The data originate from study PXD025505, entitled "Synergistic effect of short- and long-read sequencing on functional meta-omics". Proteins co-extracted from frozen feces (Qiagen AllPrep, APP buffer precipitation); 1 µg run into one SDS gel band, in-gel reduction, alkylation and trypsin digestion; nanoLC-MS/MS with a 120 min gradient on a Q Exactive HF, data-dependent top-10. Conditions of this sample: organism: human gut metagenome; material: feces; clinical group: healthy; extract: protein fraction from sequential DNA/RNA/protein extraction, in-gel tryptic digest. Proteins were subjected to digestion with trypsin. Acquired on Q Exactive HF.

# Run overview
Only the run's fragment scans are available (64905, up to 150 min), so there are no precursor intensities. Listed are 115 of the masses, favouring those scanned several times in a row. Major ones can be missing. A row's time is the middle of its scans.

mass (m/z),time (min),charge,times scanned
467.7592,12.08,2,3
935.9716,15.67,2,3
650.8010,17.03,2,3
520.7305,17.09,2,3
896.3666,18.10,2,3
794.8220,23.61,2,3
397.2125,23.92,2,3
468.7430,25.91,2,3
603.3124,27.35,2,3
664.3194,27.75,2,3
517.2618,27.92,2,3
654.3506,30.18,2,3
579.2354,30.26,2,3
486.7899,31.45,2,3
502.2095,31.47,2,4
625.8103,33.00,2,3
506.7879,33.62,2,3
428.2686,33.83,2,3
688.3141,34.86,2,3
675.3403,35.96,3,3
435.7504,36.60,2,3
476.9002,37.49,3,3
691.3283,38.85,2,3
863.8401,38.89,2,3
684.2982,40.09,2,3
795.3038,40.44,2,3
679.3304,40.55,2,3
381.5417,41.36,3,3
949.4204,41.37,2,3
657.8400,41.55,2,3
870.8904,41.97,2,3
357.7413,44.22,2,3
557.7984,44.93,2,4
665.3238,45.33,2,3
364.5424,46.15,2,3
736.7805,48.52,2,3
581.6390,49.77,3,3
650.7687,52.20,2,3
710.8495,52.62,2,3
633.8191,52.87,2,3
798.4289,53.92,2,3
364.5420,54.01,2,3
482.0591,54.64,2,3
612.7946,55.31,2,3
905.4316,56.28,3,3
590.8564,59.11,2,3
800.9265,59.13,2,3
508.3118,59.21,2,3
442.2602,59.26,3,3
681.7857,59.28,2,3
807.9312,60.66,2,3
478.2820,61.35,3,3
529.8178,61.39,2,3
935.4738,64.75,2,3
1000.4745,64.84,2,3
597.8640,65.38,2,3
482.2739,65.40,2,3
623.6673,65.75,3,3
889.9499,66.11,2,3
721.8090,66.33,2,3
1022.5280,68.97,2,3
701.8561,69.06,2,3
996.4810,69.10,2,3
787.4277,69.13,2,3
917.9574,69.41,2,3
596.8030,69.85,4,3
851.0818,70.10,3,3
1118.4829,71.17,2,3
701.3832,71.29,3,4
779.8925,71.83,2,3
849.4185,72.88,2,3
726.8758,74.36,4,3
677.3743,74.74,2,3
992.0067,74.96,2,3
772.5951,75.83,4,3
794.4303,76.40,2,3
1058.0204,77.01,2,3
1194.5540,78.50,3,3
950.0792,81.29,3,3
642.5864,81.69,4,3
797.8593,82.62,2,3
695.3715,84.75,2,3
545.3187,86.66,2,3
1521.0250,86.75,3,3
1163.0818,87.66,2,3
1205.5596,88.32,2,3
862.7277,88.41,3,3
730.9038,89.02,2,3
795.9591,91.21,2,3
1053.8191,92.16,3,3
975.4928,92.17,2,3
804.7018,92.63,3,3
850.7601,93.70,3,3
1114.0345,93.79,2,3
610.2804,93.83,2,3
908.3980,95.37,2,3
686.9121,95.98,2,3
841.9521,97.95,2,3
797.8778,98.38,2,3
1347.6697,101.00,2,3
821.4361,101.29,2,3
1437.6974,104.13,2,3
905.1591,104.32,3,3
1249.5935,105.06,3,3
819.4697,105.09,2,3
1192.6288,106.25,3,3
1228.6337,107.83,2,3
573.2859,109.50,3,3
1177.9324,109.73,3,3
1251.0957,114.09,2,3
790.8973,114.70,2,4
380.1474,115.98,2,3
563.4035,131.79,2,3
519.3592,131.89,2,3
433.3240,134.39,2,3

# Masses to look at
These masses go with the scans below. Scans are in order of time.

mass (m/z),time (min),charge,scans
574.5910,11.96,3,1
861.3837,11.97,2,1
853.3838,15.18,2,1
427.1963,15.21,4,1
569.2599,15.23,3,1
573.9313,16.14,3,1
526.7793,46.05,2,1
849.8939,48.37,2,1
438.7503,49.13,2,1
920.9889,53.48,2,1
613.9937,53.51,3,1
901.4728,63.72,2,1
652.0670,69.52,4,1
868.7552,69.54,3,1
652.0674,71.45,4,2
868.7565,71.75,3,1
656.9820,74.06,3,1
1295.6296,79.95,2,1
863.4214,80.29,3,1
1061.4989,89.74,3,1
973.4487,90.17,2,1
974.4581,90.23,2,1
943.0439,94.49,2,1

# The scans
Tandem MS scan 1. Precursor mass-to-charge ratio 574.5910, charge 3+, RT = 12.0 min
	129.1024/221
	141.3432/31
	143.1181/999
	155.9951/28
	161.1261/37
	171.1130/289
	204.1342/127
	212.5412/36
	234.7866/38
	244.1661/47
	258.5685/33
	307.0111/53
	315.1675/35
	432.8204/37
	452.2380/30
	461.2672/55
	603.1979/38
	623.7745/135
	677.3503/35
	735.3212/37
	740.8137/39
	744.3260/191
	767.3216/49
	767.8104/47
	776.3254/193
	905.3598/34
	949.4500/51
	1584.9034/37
Peak assignments: 143.1181 [a2]; 171.1130 [b2]; 129.1024 [y1-H2O]; 776.3254 [y14++]; 744.3260 [y14-CH4SO++]; 623.7745 [y11++]; 204.1342 [y2]; 461.2672 [y4]; 949.4500 [y9]; 767.3216 [y14-H2O++]; 767.8104 [y14-NH3++]; 740.8137 [y13++]; 315.1675 [y3-H2O]; 677.3503 [y6]
Possible identities:
- GIASM[Oxidation]HC[Carbamidomethyl]SANTDKEGK - very likely

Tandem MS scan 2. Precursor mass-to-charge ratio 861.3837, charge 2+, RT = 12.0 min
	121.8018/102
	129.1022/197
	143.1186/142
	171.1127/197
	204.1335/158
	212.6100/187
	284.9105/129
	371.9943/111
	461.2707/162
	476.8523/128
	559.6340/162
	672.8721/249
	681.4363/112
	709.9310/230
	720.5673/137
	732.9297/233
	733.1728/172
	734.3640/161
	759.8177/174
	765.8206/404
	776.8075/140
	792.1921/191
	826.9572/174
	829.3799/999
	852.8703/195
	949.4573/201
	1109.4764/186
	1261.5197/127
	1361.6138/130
Same neutral mass as scan 1, at another charge and at about the same time. Recurring here: scan 1's b2, y2, y4 and y9.
Peak assignments: 829.3799 [parent-CH4SO++]; 949.4573 [y9]; 171.1127 [b2]; 129.1022 [y1-H2O]; 852.8703 [parent-NH3++]; 1109.4764 [y10]; 759.8177 [b14++]; 461.2707 [y4]; 204.1335 [y2]; 143.1186 [a2]
Possible identities:
- GIASM[Oxidation]HC[Carbamidomethyl]SANTDKEGK - very likely

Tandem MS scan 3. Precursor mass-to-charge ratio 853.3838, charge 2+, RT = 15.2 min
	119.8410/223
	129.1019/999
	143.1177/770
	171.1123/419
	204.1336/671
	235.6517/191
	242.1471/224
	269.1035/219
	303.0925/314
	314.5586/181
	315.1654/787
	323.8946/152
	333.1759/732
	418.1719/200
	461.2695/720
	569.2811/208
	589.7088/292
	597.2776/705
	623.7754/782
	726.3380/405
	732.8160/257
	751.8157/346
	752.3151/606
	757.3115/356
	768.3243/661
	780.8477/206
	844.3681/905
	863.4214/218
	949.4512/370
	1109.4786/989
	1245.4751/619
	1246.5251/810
Relative to scan 1, the neutral mass is about 16.00 Da lighter. Recurring here: that scan's b2, y2, y4, y9 and y11++. Moved by the same mass, divided by the ion's charge: scan 1's y13++ to 732.8160, y14++ to 768.3243.
Peak assignments: 129.1019 [y1-H2O]; 1109.4786 [y10]; 844.3681 [parent-H2O++]; 1246.5251 [y11]; 315.1654 [y3-H2O]; 623.7754 [y11++]; 143.1177 [a2]; 333.1759 [y3]; 461.2695 [y4]; 597.2776 [b6]; 204.1336 [y2]; 768.3243 [y14++]; 1245.4751 [b12]; 752.3151 [b14++ isotope]; 171.1123 [b2]; 949.4512 [y9]; 757.3115 [b7]; 751.8157 [b14++]; 732.8160 [y13++]; 242.1471 [b3]; 269.1035 [internal MH]; 569.2811 [a6]
Possible identities:
- GIASMHC[Carbamidomethyl]SANTDKEGK - near certain

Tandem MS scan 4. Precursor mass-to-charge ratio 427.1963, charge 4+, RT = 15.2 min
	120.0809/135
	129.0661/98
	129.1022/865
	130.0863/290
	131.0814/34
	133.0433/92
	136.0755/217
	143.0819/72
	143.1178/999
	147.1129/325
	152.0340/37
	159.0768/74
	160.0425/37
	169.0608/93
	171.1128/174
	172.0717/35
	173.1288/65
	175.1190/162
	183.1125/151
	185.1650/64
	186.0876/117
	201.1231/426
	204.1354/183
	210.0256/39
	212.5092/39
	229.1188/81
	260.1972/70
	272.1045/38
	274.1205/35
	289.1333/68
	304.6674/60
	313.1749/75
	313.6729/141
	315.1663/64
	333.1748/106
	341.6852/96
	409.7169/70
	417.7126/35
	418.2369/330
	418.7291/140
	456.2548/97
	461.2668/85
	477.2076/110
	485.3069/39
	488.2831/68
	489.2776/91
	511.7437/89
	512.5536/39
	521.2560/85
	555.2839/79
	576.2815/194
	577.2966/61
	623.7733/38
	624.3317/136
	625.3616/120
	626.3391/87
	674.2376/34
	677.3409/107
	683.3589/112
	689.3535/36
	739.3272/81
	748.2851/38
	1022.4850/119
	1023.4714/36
Same neutral mass as scan 3, at another charge and at about the same time. Shared peaks include that scan's b2, y2, y3, y4 and y11++.
Peak assignments: 143.1178 [a2]; 129.1022 [y1-H2O]; 147.1129 [y1]; 130.0863 [y1-NH3]; 204.1354 [y2]; 171.1128 [b2]; 677.3409 [y6]; 333.1748 [y3]; 133.0433 [C(cam) immonium]; 461.2668 [y4]; 315.1663 [y3-H2O]; 512.5536 [y14+++]; 623.7733 [y11++]
Possible identities:
- GIASMHC[Carbamidomethyl]SANTDKEGK - very likely

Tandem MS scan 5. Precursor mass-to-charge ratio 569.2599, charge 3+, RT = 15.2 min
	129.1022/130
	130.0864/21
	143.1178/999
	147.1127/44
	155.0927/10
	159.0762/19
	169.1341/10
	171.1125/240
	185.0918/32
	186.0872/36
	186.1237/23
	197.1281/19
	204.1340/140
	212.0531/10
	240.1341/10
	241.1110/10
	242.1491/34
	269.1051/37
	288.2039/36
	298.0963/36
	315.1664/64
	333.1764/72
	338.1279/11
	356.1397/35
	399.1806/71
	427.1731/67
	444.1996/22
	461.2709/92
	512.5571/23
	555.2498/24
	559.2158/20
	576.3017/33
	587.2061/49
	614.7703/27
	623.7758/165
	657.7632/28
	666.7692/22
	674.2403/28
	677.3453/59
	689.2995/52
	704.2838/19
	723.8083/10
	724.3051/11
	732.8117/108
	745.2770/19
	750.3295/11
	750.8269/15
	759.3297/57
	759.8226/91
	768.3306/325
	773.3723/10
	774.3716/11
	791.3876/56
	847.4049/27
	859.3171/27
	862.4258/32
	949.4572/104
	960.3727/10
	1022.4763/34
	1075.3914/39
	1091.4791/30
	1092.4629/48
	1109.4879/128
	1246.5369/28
Same neutral mass as scan 4, at another charge and at about the same time. The peaks in common include that scan's b2, y1, y2, y3, y4, y6, y11++ and y14+++.
Peak assignments: 143.1178 [a2]; 768.3306 [y14++]; 171.1125 [b2]; 623.7758 [y11++]; 204.1340 [y2]; 129.1022 [y1-H2O]; 1109.4879 [y10]; 732.8117 [y13++]; 949.4572 [y9]; 461.2709 [y4]; 759.8226 [y14-NH3++]; 333.1764 [y3]; 427.1731 [internal ASMH]; 315.1664 [y3-H2O]; 677.3453 [y6]; 759.3297 [y14-H2O++]; 791.3876 [y7]; 689.2995 [y12++]; 1092.4629 [y10-NH3]; 147.1127 [y1]; 269.1051 [internal MH]; 298.0963 [internal HC[Carbamidomethyl]]; 186.0872 [internal AN]; 356.1397 [internal SMH]; 242.1491 [b3]; 576.3017 [y5]; 862.4258 [y8]; 1091.4791 [y10-H2O]; 1246.5369 [y11]; 614.7703 [y11-H2O++]; 555.2498 [y10++]; 512.5571 [y14+++]; 186.1237 [y2-H2O]; 130.0864 [y1-NH3]; 159.0762 [internal AS]; 724.3051 [y13-NH3++]; 338.1279 [internal SMH-H2O]; 241.1110 [internal MH-CO]; 723.8083 [y13-H2O++]; 773.3723 [y7-H2O]
Possible identities:
- GIASMHC[Carbamidomethyl]SANTDKEGK - near certain

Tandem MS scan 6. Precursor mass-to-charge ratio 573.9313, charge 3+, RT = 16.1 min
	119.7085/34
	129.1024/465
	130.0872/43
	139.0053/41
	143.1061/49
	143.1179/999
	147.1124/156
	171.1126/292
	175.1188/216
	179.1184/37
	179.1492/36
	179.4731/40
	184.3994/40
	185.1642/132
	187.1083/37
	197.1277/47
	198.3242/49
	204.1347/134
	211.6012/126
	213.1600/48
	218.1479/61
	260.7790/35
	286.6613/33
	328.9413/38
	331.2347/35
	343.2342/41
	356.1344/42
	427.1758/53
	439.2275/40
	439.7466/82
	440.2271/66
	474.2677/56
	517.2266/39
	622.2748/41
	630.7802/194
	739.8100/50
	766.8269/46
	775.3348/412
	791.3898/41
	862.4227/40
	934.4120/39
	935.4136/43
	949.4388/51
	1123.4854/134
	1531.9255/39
Relative to scan 5, the neutral mass is about 14.01 Da heavier. Recurring here: that scan's b2, y1, y2, y7 and y8. Moved by the same mass, divided by the ion's charge: scan 5's y10 to 1123.4854, y11++ to 630.7802, y13++ to 739.8100, y14++ to 775.3348, y14+++ to 517.2266.
Peak assignments: 143.1179 [a2]; 129.1024 [y1-H2O]; 775.3348 [y14++]; 171.1126 [b2]; 630.7802 [y11++]; 147.1124 [y1]; 1123.4854 [y10]; 204.1347 [y2]; 427.1758 [internal ASMH]; 739.8100 [y13++]; 766.8269 [y14-NH3++]; 130.0872 [y1-NH3]; 356.1344 [internal SMH]; 791.3898 [y7]; 622.2748 [y11-NH3++]; 862.4227 [y8]; 517.2266 [y14+++]; 187.1083 [y2-NH3]
Possible identities:
- GIASMHC[Propionamide]SANTDKEGK - likely

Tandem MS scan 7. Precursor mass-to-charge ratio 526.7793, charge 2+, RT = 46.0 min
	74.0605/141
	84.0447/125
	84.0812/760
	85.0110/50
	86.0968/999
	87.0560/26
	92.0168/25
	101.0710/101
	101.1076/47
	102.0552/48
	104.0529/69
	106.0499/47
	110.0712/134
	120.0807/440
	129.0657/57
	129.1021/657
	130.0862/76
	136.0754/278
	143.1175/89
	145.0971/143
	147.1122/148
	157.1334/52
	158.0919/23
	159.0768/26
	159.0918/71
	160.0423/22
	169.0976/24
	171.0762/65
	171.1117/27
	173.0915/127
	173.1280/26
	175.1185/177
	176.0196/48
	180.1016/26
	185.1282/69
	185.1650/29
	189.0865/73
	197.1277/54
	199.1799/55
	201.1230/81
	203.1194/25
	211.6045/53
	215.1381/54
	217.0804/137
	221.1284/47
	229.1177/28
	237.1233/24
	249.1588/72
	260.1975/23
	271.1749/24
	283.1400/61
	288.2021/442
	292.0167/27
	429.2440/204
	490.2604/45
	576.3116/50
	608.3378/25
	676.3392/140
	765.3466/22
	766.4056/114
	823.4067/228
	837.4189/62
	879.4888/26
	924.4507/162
Peak assignments: 86.0968 [L/I immonium]; 84.0812 [K-NH3 immonium]; 288.2021 [y2]; 120.0807 [F immonium]; 823.4067 [y6]; 175.1185 [y1]; 924.4507 [y7]; 74.0605 [T immonium]; 676.3392 [y5]; 159.0918 [W immonium]; 101.1076 [a1]; 490.2604 [y4]; 271.1749 [y2-NH3]; 237.1233 [y4-NH3++]; 158.0919 [y1-NH3]; 765.3466 [b6]
Possible identities:
- KTFWSDLR - very likely

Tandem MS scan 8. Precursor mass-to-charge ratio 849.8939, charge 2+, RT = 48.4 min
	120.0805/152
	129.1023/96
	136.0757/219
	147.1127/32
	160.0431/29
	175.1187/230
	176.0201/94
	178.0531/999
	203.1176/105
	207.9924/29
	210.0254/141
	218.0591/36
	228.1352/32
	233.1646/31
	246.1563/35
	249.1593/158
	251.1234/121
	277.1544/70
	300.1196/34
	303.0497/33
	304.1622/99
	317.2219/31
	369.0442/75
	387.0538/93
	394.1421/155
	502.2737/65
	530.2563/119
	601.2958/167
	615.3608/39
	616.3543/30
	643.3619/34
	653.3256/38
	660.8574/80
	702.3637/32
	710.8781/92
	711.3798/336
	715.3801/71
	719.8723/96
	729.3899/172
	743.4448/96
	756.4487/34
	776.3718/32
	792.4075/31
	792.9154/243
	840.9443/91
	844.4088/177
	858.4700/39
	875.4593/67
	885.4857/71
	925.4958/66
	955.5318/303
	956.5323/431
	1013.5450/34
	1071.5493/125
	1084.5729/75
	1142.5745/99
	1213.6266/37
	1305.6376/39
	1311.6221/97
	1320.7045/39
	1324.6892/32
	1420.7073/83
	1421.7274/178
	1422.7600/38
Peak assignments: 711.3798 [y6-H2O]; 175.1187 [y1]; 136.0757 [Y immonium]; 844.4088 [y7]; 729.3899 [y6]; 601.2958 [y5]; 394.1421 [b3]; 120.0805 [F immonium]; 1071.5493 [y9]; 251.1234 [a2]; 530.2563 [y4]; 304.1622 [y2]; 1142.5745 [y10]; 1305.6376 [y11]; 653.3256 [y11++]; 776.3718 [y13++]
Possible identities:
- FMDYANIDKAPEER - near certain

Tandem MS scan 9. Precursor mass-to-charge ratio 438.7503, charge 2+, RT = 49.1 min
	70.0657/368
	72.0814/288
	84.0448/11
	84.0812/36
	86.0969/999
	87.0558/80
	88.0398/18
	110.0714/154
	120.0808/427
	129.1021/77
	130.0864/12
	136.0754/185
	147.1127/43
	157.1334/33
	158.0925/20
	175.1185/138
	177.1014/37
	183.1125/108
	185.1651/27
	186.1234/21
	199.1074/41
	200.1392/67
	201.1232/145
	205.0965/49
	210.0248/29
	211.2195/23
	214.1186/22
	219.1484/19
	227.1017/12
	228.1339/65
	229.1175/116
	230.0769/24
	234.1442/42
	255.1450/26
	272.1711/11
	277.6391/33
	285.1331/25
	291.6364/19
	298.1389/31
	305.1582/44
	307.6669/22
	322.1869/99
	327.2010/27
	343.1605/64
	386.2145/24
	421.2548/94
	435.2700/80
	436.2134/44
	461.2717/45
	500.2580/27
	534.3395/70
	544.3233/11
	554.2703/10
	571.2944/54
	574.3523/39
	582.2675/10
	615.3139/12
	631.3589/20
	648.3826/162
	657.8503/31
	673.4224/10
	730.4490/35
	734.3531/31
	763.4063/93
Peak assignments: 86.0969 [L/I immonium]; 120.0808 [F immonium]; 72.0814 [V immonium]; 648.3826 [y5]; 201.1232 [a2]; 175.1185 [y1]; 229.1175 [b2]; 322.1869 [y2]; 421.2548 [y3]; 763.4063 [y6]; 87.0558 [N immonium]; 534.3395 [y4]; 200.1392 [internal NI-CO]; 228.1339 [internal NI]; 343.1605 [b3]; 305.1582 [y2-NH3]; 327.2010 [internal NIV]; 230.0769 [internal DN]; 631.3589 [y5-NH3]; 158.0925 [y1-NH3]; 88.0398 [D immonium]
Possible identities:
- LDNIVFR - very likely

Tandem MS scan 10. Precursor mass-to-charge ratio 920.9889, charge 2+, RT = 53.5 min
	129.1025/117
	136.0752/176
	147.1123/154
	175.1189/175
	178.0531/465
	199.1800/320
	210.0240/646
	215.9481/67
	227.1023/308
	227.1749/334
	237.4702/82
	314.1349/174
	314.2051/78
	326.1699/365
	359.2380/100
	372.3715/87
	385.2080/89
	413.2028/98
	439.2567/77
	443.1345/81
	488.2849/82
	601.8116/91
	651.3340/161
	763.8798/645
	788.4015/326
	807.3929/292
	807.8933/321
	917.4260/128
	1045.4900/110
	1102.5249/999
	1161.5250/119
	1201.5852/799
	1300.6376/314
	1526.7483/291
Peak assignments: 1102.5249 [y9]; 1201.5852 [y10]; 763.8798 [y13++]; 326.1699 [internal PEV]; 227.1749 [b2]; 788.4015 [y6]; 807.8933 [y14++ isotope]; 199.1800 [a2]; 1300.6376 [y11]; 227.1023 [internal PE]; 807.3929 [y14++]; 1526.7483 [y13]; 136.0752 [Y immonium]; 175.1189 [y1]; 314.1349 [internal SPE]; 651.3340 [y5]; 917.4260 [y7]; 1045.4900 [y8]; 359.2380 [y3]; 413.2028 [internal SPEV]; 385.2080 [internal EVVG]; 488.2849 [y4]; 314.2051 [b3]
Possible identities:
- ILSPEVVGQEHYEIAR via the M+1 peak - near certain

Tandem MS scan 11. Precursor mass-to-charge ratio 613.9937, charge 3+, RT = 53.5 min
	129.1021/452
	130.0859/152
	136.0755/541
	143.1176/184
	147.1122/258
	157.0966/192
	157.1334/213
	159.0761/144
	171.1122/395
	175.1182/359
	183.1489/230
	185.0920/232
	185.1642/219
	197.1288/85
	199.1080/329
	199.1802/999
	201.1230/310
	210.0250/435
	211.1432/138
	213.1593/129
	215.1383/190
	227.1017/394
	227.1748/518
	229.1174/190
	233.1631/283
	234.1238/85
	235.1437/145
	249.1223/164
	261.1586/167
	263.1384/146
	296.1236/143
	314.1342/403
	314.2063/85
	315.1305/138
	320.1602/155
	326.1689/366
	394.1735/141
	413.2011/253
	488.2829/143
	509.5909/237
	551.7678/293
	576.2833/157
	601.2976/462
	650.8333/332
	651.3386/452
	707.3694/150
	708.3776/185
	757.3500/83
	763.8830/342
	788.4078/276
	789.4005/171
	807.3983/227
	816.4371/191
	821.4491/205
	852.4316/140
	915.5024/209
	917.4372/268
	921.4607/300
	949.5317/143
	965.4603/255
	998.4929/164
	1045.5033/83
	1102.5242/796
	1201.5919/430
Peak assignments: 199.1802 [a2]; 1102.5242 [y9]; 136.0755 [Y immonium]; 227.1748 [b2]; 601.2976 [y10++]; 129.1021 [internal VG-CO]; 651.3386 [y5]; 1201.5919 [y10]; 314.1342 [internal SPE]; 227.1017 [internal PE]; 326.1689 [internal PEV]; 175.1182 [y1]; 763.8830 [y13++]; 650.8333 [y11++]; 199.1080 [internal PE-CO]; 201.1230 [internal LS]; 551.7678 [y9++]; 788.4078 [y6]; 917.4372 [y7]; 413.2011 [internal SPEV]; 509.5909 [y13+++]; 185.0920 [internal SP]; 807.3983 [y14++]; 157.0966 [internal VG]; 229.1174 [internal EV]; 789.4005 [b14-NH3++]; 488.2829 [y4]; 296.1236 [internal SPE-H2O]; 315.1305 [internal GQE]; 314.2063 [b3]; 1045.5033 [y8]
Possible identities:
- ILSPEVVGQEHYEIAR - near certain

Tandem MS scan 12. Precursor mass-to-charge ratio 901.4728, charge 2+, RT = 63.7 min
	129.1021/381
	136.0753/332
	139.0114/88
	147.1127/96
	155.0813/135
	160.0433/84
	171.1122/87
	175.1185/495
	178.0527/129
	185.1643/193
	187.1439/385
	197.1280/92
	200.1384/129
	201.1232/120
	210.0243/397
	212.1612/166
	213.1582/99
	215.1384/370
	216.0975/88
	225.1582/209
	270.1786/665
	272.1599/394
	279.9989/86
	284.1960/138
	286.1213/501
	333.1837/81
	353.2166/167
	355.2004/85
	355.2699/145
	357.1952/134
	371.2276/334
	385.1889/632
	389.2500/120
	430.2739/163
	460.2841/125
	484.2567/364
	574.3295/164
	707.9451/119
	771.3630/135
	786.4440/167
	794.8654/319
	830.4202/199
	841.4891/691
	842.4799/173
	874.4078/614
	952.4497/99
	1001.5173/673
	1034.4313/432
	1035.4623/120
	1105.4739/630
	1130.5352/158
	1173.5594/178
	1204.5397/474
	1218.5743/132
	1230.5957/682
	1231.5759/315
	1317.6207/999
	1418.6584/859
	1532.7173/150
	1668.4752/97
Peak assignments: 1317.6207 [y13]; 1418.6584 [y14]; 841.4891 [y8]; 1230.5957 [y12]; 1001.5173 [y9]; 270.1786 [b3]; 175.1185 [y1]; 129.1021 [a2]; 1173.5594 [y11]; 574.3295 [y5]; 284.1960 [internal GIL]; 460.2841 [y4]; 389.2500 [y3]
Possible identities:
- VGILTSGGDC[Carbamidomethyl]PGLNATIR via the M+1 peak - near certain

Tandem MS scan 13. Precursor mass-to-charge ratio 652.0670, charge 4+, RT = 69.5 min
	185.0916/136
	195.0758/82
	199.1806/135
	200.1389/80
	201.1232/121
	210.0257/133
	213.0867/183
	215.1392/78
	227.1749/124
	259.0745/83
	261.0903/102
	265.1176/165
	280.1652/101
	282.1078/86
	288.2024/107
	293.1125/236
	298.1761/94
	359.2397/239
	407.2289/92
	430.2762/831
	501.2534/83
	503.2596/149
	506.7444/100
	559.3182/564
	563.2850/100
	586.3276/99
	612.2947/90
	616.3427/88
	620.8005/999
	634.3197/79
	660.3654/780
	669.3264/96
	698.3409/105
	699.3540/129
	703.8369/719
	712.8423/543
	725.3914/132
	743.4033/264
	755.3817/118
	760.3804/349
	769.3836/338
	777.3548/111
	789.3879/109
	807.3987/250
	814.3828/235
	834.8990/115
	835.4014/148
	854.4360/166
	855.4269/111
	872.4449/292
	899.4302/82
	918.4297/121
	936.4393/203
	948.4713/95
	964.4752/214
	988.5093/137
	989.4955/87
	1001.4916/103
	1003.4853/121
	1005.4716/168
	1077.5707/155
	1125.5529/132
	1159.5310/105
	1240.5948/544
Peak assignments: 620.8005 [b10++]; 430.2762 [y4]; 660.3654 [y6]; 703.8369 [b12-H2O++]; 559.3182 [y5]; 1240.5948 [b10]; 712.8423 [b12++]; 760.3804 [b13-H2O++]; 769.3836 [b13++]; 872.4449 [y8-CH4SO]; 743.4033 [y7-CH4SO]; 807.3987 [y7]; 359.2397 [y3]; 293.1125 [b2]; 814.3828 [b6]; 936.4393 [y8]; 213.0867 [internal DP]; 265.1176 [a2]; 835.4014 [b14++ isotope]; 185.0916 [internal PS]; 699.3540 [b5]; 918.4297 [y8-H2O]; 1003.4853 [y9-CH4SO]; 201.1232 [internal SL]; 834.8990 [b14++]; 789.3879 [y7-H2O]; 288.2024 [y2]; 261.0903 [internal ME]; 280.1652 [y5++]; 563.2850 [b9++]; 506.7444 [b8++]; 669.3264 [b11++]; 298.1761 [internal PSL]; 899.4302 [b15++]; 215.1392 [internal TL]
Possible identities:
- YEIHRDPTLDPSLMEM[Oxidation]TEAALR via the M+1 peak - near certain

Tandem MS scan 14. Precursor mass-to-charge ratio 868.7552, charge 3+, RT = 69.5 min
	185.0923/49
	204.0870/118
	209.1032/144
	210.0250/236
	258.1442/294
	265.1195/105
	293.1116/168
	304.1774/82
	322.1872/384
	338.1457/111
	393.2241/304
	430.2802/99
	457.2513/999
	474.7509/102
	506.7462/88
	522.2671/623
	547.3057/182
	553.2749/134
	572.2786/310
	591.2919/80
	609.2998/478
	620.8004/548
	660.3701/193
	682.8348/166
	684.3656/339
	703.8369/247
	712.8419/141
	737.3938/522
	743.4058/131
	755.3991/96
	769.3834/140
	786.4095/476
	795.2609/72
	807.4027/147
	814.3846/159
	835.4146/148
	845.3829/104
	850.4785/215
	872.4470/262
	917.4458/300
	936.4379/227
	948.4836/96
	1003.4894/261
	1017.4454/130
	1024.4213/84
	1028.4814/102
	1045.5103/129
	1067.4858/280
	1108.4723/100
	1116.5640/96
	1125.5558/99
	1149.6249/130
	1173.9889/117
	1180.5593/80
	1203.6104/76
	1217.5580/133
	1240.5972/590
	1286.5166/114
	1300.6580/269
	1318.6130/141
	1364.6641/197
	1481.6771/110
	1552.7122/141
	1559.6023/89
Peak assignments: 1240.5972 [b10]; 620.8004 [b10++]; 1067.4858 [y9]; 1300.6580 [y12-CH4SO]; 872.4470 [y8-CH4SO]; 1003.4894 [y9-CH4SO]; 703.8369 [b12-H2O++]; 936.4379 [y8]; 1364.6641 [y12]; 660.3701 [y6]; 293.1116 [b2]; 682.8348 [y12++]; 814.3846 [b6]; 807.4027 [y7]; 712.8419 [b12++]; 769.3834 [b13++]; 743.4058 [y7-CH4SO]; 265.1195 [a2]; 1125.5558 [b9]; 430.2802 [y4]; 1116.5640 [y10-CH4SO]; 506.7462 [b8++]; 1180.5593 [y10]; 1203.6104 [y11-CH4SO]
Possible identities:
- YEIHRDPTLDPSLMEM[Oxidation]TEAALR - near certain

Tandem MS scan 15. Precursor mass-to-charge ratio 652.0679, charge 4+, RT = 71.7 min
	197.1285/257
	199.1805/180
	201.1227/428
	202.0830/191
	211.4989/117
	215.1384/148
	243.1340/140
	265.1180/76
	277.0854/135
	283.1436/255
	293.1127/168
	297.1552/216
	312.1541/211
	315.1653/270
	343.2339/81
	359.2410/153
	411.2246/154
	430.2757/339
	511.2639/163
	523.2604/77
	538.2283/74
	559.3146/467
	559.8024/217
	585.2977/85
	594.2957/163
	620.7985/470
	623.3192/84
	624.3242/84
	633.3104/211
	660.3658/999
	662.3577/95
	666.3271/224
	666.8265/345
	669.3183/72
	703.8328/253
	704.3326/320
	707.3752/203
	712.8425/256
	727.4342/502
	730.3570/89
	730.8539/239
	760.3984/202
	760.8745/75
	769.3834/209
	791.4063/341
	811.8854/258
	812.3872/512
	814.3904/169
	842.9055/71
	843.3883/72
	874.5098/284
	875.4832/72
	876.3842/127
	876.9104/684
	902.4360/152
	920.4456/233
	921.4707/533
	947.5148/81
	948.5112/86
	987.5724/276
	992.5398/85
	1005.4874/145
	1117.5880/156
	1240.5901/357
Peak assignments: 660.3658 [y6]; 620.7985 [b10++]; 559.3146 [y5]; 1240.5901 [b10]; 791.4063 [y7]; 430.2757 [y4]; 704.3326 [b12-NH3++]; 712.8425 [b12++]; 703.8328 [b12-H2O++]; 920.4456 [y8]; 769.3834 [b13++]; 814.3904 [b6]; 293.1127 [b2]; 359.2410 [y3]; 902.4360 [y8-H2O]; 265.1180 [a2]; 760.8745 [b13-NH3++]; 669.3183 [b11++]; 842.9055 [b14++]
Possible identities:
- YEIHRDPTLDPSLM[Oxidation]EMTEAALR via the M+1 peak - near certain

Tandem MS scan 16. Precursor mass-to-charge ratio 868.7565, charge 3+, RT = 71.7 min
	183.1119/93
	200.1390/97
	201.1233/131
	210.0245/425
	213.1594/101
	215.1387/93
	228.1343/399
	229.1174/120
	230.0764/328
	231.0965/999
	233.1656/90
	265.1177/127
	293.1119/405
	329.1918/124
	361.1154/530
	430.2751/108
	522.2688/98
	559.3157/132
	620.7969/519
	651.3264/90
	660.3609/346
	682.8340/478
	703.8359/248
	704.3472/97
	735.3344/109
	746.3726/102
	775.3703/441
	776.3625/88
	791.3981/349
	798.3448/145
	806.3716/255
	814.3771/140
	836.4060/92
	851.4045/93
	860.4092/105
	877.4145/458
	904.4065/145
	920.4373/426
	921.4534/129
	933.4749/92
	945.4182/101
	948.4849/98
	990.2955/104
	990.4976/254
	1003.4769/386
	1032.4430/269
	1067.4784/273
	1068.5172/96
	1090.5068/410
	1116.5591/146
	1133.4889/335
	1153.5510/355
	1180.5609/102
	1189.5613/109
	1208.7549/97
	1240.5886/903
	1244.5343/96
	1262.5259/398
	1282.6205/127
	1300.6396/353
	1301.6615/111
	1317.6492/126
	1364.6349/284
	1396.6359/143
The same precursor as scan 14, but 2 min later. A modification may sit on another residue here, which would move the fragments between the two sites. Recurring here: scan 14's b10, b10++, y4, y6, y9, y10, y12 and y12++.
Peak assignments: 1240.5886 [b10]; 620.7969 [b10++]; 682.8340 [y12++]; 920.4373 [y8]; 293.1119 [b2]; 1003.4769 [y9-CH4SO]; 1300.6396 [y12-CH4SO]; 791.3981 [y7]; 660.3609 [y6]; 1364.6349 [y12]; 1067.4784 [y9]; 703.8359 [b12-H2O++]; 814.3771 [b6]; 559.3157 [y5]; 265.1177 [a2]; 430.2751 [y4]; 1180.5609 [y10]
Possible identities:
- YEIHRDPTLDPSLM[Oxidation]EMTEAALR - very likely
Likely co-fragmented peptide: INLNEYLAANEYPGR [z=2] - 228.1343 [b2]; 329.1918 [y3]; 735.3344 [y6]; 806.3716 [y7]; 877.4145 [y8]; 990.4976 [y9]; 1116.5591 [b10]; 1153.5510 [y10]; 1396.6359 [y12]

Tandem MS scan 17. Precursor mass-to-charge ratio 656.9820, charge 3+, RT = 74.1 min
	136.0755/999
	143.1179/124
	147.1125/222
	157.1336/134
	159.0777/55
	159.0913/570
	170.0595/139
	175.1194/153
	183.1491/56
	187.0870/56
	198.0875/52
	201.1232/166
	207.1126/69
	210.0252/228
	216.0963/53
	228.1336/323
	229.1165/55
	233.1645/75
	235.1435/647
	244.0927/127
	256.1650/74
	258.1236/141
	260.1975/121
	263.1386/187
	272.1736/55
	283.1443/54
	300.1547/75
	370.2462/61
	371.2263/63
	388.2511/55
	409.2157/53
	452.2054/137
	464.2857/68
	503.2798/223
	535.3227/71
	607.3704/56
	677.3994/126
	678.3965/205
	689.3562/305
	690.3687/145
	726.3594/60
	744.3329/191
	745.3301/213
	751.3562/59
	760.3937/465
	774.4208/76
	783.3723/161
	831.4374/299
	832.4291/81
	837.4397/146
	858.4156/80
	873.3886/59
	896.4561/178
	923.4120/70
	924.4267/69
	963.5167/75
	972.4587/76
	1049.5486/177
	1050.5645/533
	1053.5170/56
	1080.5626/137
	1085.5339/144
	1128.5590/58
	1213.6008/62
Peak assignments: 159.0913 [W immonium]; 760.3937 [y6]; 689.3562 [y5]; 831.4374 [y7]; 503.2798 [y4]; 147.1125 [y1]; 258.1236 [b2]; 452.2054 [b4]; 260.1975 [y2]; 923.4120 [b8]; 371.2263 [y3-NH3]; 370.2462 [y3-H2O]; 751.3562 [b6]; 388.2511 [y3]
Possible identities:
- WAGHWLGDNTAAWDQLK - near certain

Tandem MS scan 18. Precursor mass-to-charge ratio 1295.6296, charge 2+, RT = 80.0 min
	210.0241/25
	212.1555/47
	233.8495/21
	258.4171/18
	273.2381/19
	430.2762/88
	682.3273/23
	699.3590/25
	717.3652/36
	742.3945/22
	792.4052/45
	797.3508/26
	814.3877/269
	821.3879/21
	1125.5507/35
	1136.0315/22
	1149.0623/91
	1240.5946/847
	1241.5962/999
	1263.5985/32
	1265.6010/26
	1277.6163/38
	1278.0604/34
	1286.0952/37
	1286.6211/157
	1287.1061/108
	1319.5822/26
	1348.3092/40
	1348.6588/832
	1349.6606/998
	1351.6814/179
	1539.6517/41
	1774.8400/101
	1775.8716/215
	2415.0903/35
Peak assignments: 1241.5962 [b10 isotope]; 1349.6606 [y12 isotope]; 1240.5946 [b10]; 1348.6588 [y12]; 814.3877 [b6]; 1774.8400 [y16]; 430.2762 [y4]; 1286.0952 [parent-NH3++]; 1125.5507 [b9]; 797.3508 [b6-NH3]; 699.3590 [b5]; 682.3273 [b5-NH3]
Possible identities:
- YEIHRDPTLDPSLMEMTEAALR via the M+2 peak - toss-up

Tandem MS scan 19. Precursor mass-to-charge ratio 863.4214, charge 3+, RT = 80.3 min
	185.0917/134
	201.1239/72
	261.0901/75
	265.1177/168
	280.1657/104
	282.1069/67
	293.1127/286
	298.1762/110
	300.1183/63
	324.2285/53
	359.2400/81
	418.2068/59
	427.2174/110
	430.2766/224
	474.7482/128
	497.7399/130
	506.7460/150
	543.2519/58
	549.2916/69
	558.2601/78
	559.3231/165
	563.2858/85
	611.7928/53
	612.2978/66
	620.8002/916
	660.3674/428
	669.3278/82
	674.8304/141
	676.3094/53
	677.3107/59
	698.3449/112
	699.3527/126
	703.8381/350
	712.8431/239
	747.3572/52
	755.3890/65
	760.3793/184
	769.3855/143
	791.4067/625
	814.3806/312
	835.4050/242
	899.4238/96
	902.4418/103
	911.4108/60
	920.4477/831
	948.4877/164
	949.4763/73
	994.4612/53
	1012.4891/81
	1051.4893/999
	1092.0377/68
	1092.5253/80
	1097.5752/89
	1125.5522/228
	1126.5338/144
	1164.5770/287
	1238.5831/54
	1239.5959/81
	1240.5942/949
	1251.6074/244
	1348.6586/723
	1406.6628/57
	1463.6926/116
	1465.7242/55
Against scan 14, this peptide measures about 16.00 Da lighter. Recurring here: that scan's b6, b8++, b10, b10++, b12++, b13++, y4 and y6. Moved by the same mass: that scan's y7 to 791.4067, y8 to 920.4477, y9 to 1051.4893, y10 to 1164.5770, y12 to 1348.6586.
Peak assignments: 1051.4893 [y9]; 1240.5942 [b10]; 620.8002 [b10++]; 920.4477 [y8]; 1348.6586 [y12]; 791.4067 [y7]; 660.3674 [y6]; 703.8381 [b12-H2O++]; 814.3806 [b6]; 1164.5770 [y10]; 293.1127 [b2]; 1251.6074 [y11]; 712.8431 [b12++]; 430.2766 [y4]; 760.3793 [b13-H2O++]; 265.1177 [a2]; 559.3231 [y5]; 506.7460 [b8++]; 769.3855 [b13++]; 674.8304 [y12++]; 185.0917 [internal PS]; 497.7399 [b8-H2O++]; 699.3527 [b5]; 1463.6926 [y13]; 298.1762 [internal PSL]; 427.2174 [internal DPTL]; 280.1657 [y5++]; 902.4418 [y8-H2O]; 899.4238 [b15++]; 563.2858 [b9++]; 669.3278 [b11++]; 1012.4891 [b8]; 359.2400 [y3]; 558.2601 [internal PSLME]; 261.0901 [internal ME]; 201.1239 [internal SL]; 1092.0377 [y19++]; 282.1069 [internal DPS-H2O]; 612.2978 [b10-H2O++ isotope]; 300.1183 [internal DPS]; 543.2519 [b4]; 1406.6628 [b12-H2O]; 611.7928 [b10-H2O++]
Possible identities:
- YEIHRDPTLDPSLMEMTEAALR - near certain

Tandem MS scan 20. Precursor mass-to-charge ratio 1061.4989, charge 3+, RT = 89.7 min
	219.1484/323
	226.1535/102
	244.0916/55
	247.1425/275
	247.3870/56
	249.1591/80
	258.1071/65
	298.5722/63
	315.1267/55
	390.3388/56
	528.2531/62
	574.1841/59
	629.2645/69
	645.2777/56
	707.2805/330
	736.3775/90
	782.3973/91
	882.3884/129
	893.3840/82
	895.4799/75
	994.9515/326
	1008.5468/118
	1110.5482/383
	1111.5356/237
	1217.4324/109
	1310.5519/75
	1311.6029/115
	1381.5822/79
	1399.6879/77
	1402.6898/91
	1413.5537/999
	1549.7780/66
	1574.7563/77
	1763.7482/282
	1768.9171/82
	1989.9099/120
Peak assignments: 994.9515 [y18++]; 219.1484 [a2]; 1763.7482 [y16]; 247.1425 [b2]; 882.3884 [y16++]; 1381.5822 [y12]; 1310.5519 [y11]; 528.2531 [y4]; 315.1267 [internal ADQ]
Possible identities:
- VFADQESSTLDPKPEGVAGFNAFMDSYMK via the M+1 peak - toss-up

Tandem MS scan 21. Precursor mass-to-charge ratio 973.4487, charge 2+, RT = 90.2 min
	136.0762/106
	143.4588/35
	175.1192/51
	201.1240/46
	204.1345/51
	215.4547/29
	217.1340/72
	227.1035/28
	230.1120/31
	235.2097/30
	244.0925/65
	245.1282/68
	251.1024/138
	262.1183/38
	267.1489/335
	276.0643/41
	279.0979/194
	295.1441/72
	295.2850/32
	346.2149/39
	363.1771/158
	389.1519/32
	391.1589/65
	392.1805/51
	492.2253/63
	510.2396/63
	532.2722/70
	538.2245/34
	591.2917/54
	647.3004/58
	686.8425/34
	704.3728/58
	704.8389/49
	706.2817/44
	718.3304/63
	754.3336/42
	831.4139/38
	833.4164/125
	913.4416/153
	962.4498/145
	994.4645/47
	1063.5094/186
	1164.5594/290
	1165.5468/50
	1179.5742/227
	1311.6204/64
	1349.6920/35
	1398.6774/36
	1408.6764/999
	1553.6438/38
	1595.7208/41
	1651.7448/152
Peak assignments: 1408.6764 [y12]; 267.1489 [a2]; 1164.5594 [y10]; 1063.5094 [y9]; 363.1771 [y3]; 1651.7448 [y15]; 962.4498 [y8]; 833.4164 [y7]; 217.1340 [internal PF-CO]; 295.1441 [b2]; 245.1282 [internal PF]; 391.1589 [internal FGGE]; 244.0925 [internal GGE]; 1311.6204 [y11]; 492.2253 [y4]; 704.3728 [y6]; 647.3004 [y11-H2O++]; 591.2917 [y5]; 175.1192 [y1]; 704.8389 [y12++]; 262.1183 [internal FGG]; 538.2245 [b5]; 227.1035 [internal EP]
Possible identities:
- FFGGEPFTTEEIVEGMR - very likely

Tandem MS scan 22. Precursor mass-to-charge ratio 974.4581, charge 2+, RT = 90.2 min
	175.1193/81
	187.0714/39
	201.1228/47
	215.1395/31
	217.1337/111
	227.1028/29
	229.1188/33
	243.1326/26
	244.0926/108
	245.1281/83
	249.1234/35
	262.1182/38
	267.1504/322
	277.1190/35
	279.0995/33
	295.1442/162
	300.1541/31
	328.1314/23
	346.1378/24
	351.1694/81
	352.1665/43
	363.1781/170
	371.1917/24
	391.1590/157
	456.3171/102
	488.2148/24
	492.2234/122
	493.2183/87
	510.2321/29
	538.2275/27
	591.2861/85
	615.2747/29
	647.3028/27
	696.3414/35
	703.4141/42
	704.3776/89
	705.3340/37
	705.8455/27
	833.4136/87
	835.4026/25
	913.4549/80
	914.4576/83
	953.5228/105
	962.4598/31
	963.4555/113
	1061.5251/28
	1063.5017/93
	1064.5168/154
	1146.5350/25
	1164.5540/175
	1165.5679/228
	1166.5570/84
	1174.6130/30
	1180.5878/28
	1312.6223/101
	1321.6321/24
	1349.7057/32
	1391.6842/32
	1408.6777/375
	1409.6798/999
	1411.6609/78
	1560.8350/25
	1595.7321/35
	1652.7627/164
Peak assignments: 1409.6798 [y12 isotope]; 1408.6777 [y12]; 267.1504 [a2]; 1164.5540 [y10]; 363.1781 [y3]; 295.1442 [b2]; 391.1590 [internal FGGE]; 492.2234 [y4]; 963.4555 [y8 isotope]; 244.0926 [internal GGE]; 1063.5017 [y9]; 704.3776 [y6]; 833.4136 [y7]; 591.2861 [y5]; 175.1193 [y1]; 352.1665 [b3]; 262.1182 [internal FGG]; 696.3414 [y12-NH3++]; 962.4598 [y8]; 510.2321 [a5]; 647.3028 [y11-H2O++]; 538.2275 [b5]; 1146.5350 [y10-H2O]
Possible identities:
- FFGGEPFTTEEIVEGMR via the M+2 peak - near certain

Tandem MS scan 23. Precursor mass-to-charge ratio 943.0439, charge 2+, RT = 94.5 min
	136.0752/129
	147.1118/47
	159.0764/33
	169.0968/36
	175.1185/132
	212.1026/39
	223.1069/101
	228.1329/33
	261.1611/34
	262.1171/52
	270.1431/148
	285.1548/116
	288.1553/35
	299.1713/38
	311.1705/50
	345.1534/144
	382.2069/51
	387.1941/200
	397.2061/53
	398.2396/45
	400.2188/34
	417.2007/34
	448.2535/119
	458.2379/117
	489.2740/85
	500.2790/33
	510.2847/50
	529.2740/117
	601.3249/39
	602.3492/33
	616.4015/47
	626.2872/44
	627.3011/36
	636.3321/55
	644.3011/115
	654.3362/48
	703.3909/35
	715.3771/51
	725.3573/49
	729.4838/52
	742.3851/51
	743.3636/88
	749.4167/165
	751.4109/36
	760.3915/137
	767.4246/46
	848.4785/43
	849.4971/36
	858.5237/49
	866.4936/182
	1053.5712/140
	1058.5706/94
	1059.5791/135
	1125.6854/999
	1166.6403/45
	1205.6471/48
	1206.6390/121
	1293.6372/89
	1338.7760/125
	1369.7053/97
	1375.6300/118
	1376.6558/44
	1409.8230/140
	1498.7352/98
Peak assignments: 1125.6854 [y11]; 345.1534 [b4-H2O]; 1409.8230 [y14]; 760.3915 [b8]; 1338.7760 [y13]; 458.2379 [b5-H2O]; 529.2740 [b6-H2O]; 285.1548 [internal ANV]; 644.3011 [b7-NH3]; 743.3636 [b8-NH3]; 397.2061 [internal PAVE]; 262.1171 [b3]; 729.4838 [y7]; 382.2069 [internal ANVP]; 742.3851 [b8-H2O]; 311.1705 [internal NVP]; 858.5237 [y8]; 147.1118 [y1]; 616.4015 [y6]; 398.2396 [internal LANV]; 299.1713 [internal LAN]; 400.2188 [internal TLAN]
Possible identities:
- FGGTLANVPAVELGSIVIK - very likely

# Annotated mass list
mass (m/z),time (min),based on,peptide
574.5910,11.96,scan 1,GIASM[Oxidation]HC[Carbamidomethyl]SANTDKEGK
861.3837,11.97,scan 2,GIASM[Oxidation]HC[Carbamidomethyl]SANTDKEGK
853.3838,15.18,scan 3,GIASMHC[Carbamidomethyl]SANTDKEGK
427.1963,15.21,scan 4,GIASMHC[Carbamidomethyl]SANTDKEGK
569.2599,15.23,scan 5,GIASMHC[Carbamidomethyl]SANTDKEGK
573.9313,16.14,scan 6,GIASMHC[Propionamide]SANTDKEGK (uncertain)
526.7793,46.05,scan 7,KTFWSDLR
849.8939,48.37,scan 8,FMDYANIDKAPEER
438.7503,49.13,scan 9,LDNIVFR
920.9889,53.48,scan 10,ILSPEVVGQEHYEIAR via the M+1 peak
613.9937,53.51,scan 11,ILSPEVVGQEHYEIAR
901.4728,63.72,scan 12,VGILTSGGDC[Carbamidomethyl]PGLNATIR via the M+1 peak
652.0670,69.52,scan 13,YEIHRDPTLDPSLMEM[Oxidation]TEAALR via the M+1 peak
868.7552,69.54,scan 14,YEIHRDPTLDPSLMEM[Oxidation]TEAALR
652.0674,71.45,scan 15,YEIHRDPTLDPSLM[Oxidation]EMTEAALR via the M+1 peak
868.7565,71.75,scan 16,YEIHRDPTLDPSLM[Oxidation]EMTEAALR
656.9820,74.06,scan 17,WAGHWLGDNTAAWDQLK
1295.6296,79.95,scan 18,YEIHRDPTLDPSLMEMTEAALR via the M+2 peak (uncertain)
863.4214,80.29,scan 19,YEIHRDPTLDPSLMEMTEAALR
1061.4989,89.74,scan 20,VFADQESSTLDPKPEGVAGFNAFMDSYMK via the M+1 peak (uncertain)
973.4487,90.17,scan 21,FFGGEPFTTEEIVEGMR
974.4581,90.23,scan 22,FFGGEPFTTEEIVEGMR via the M+2 peak
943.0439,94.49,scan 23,FGGTLANVPAVELGSIVIK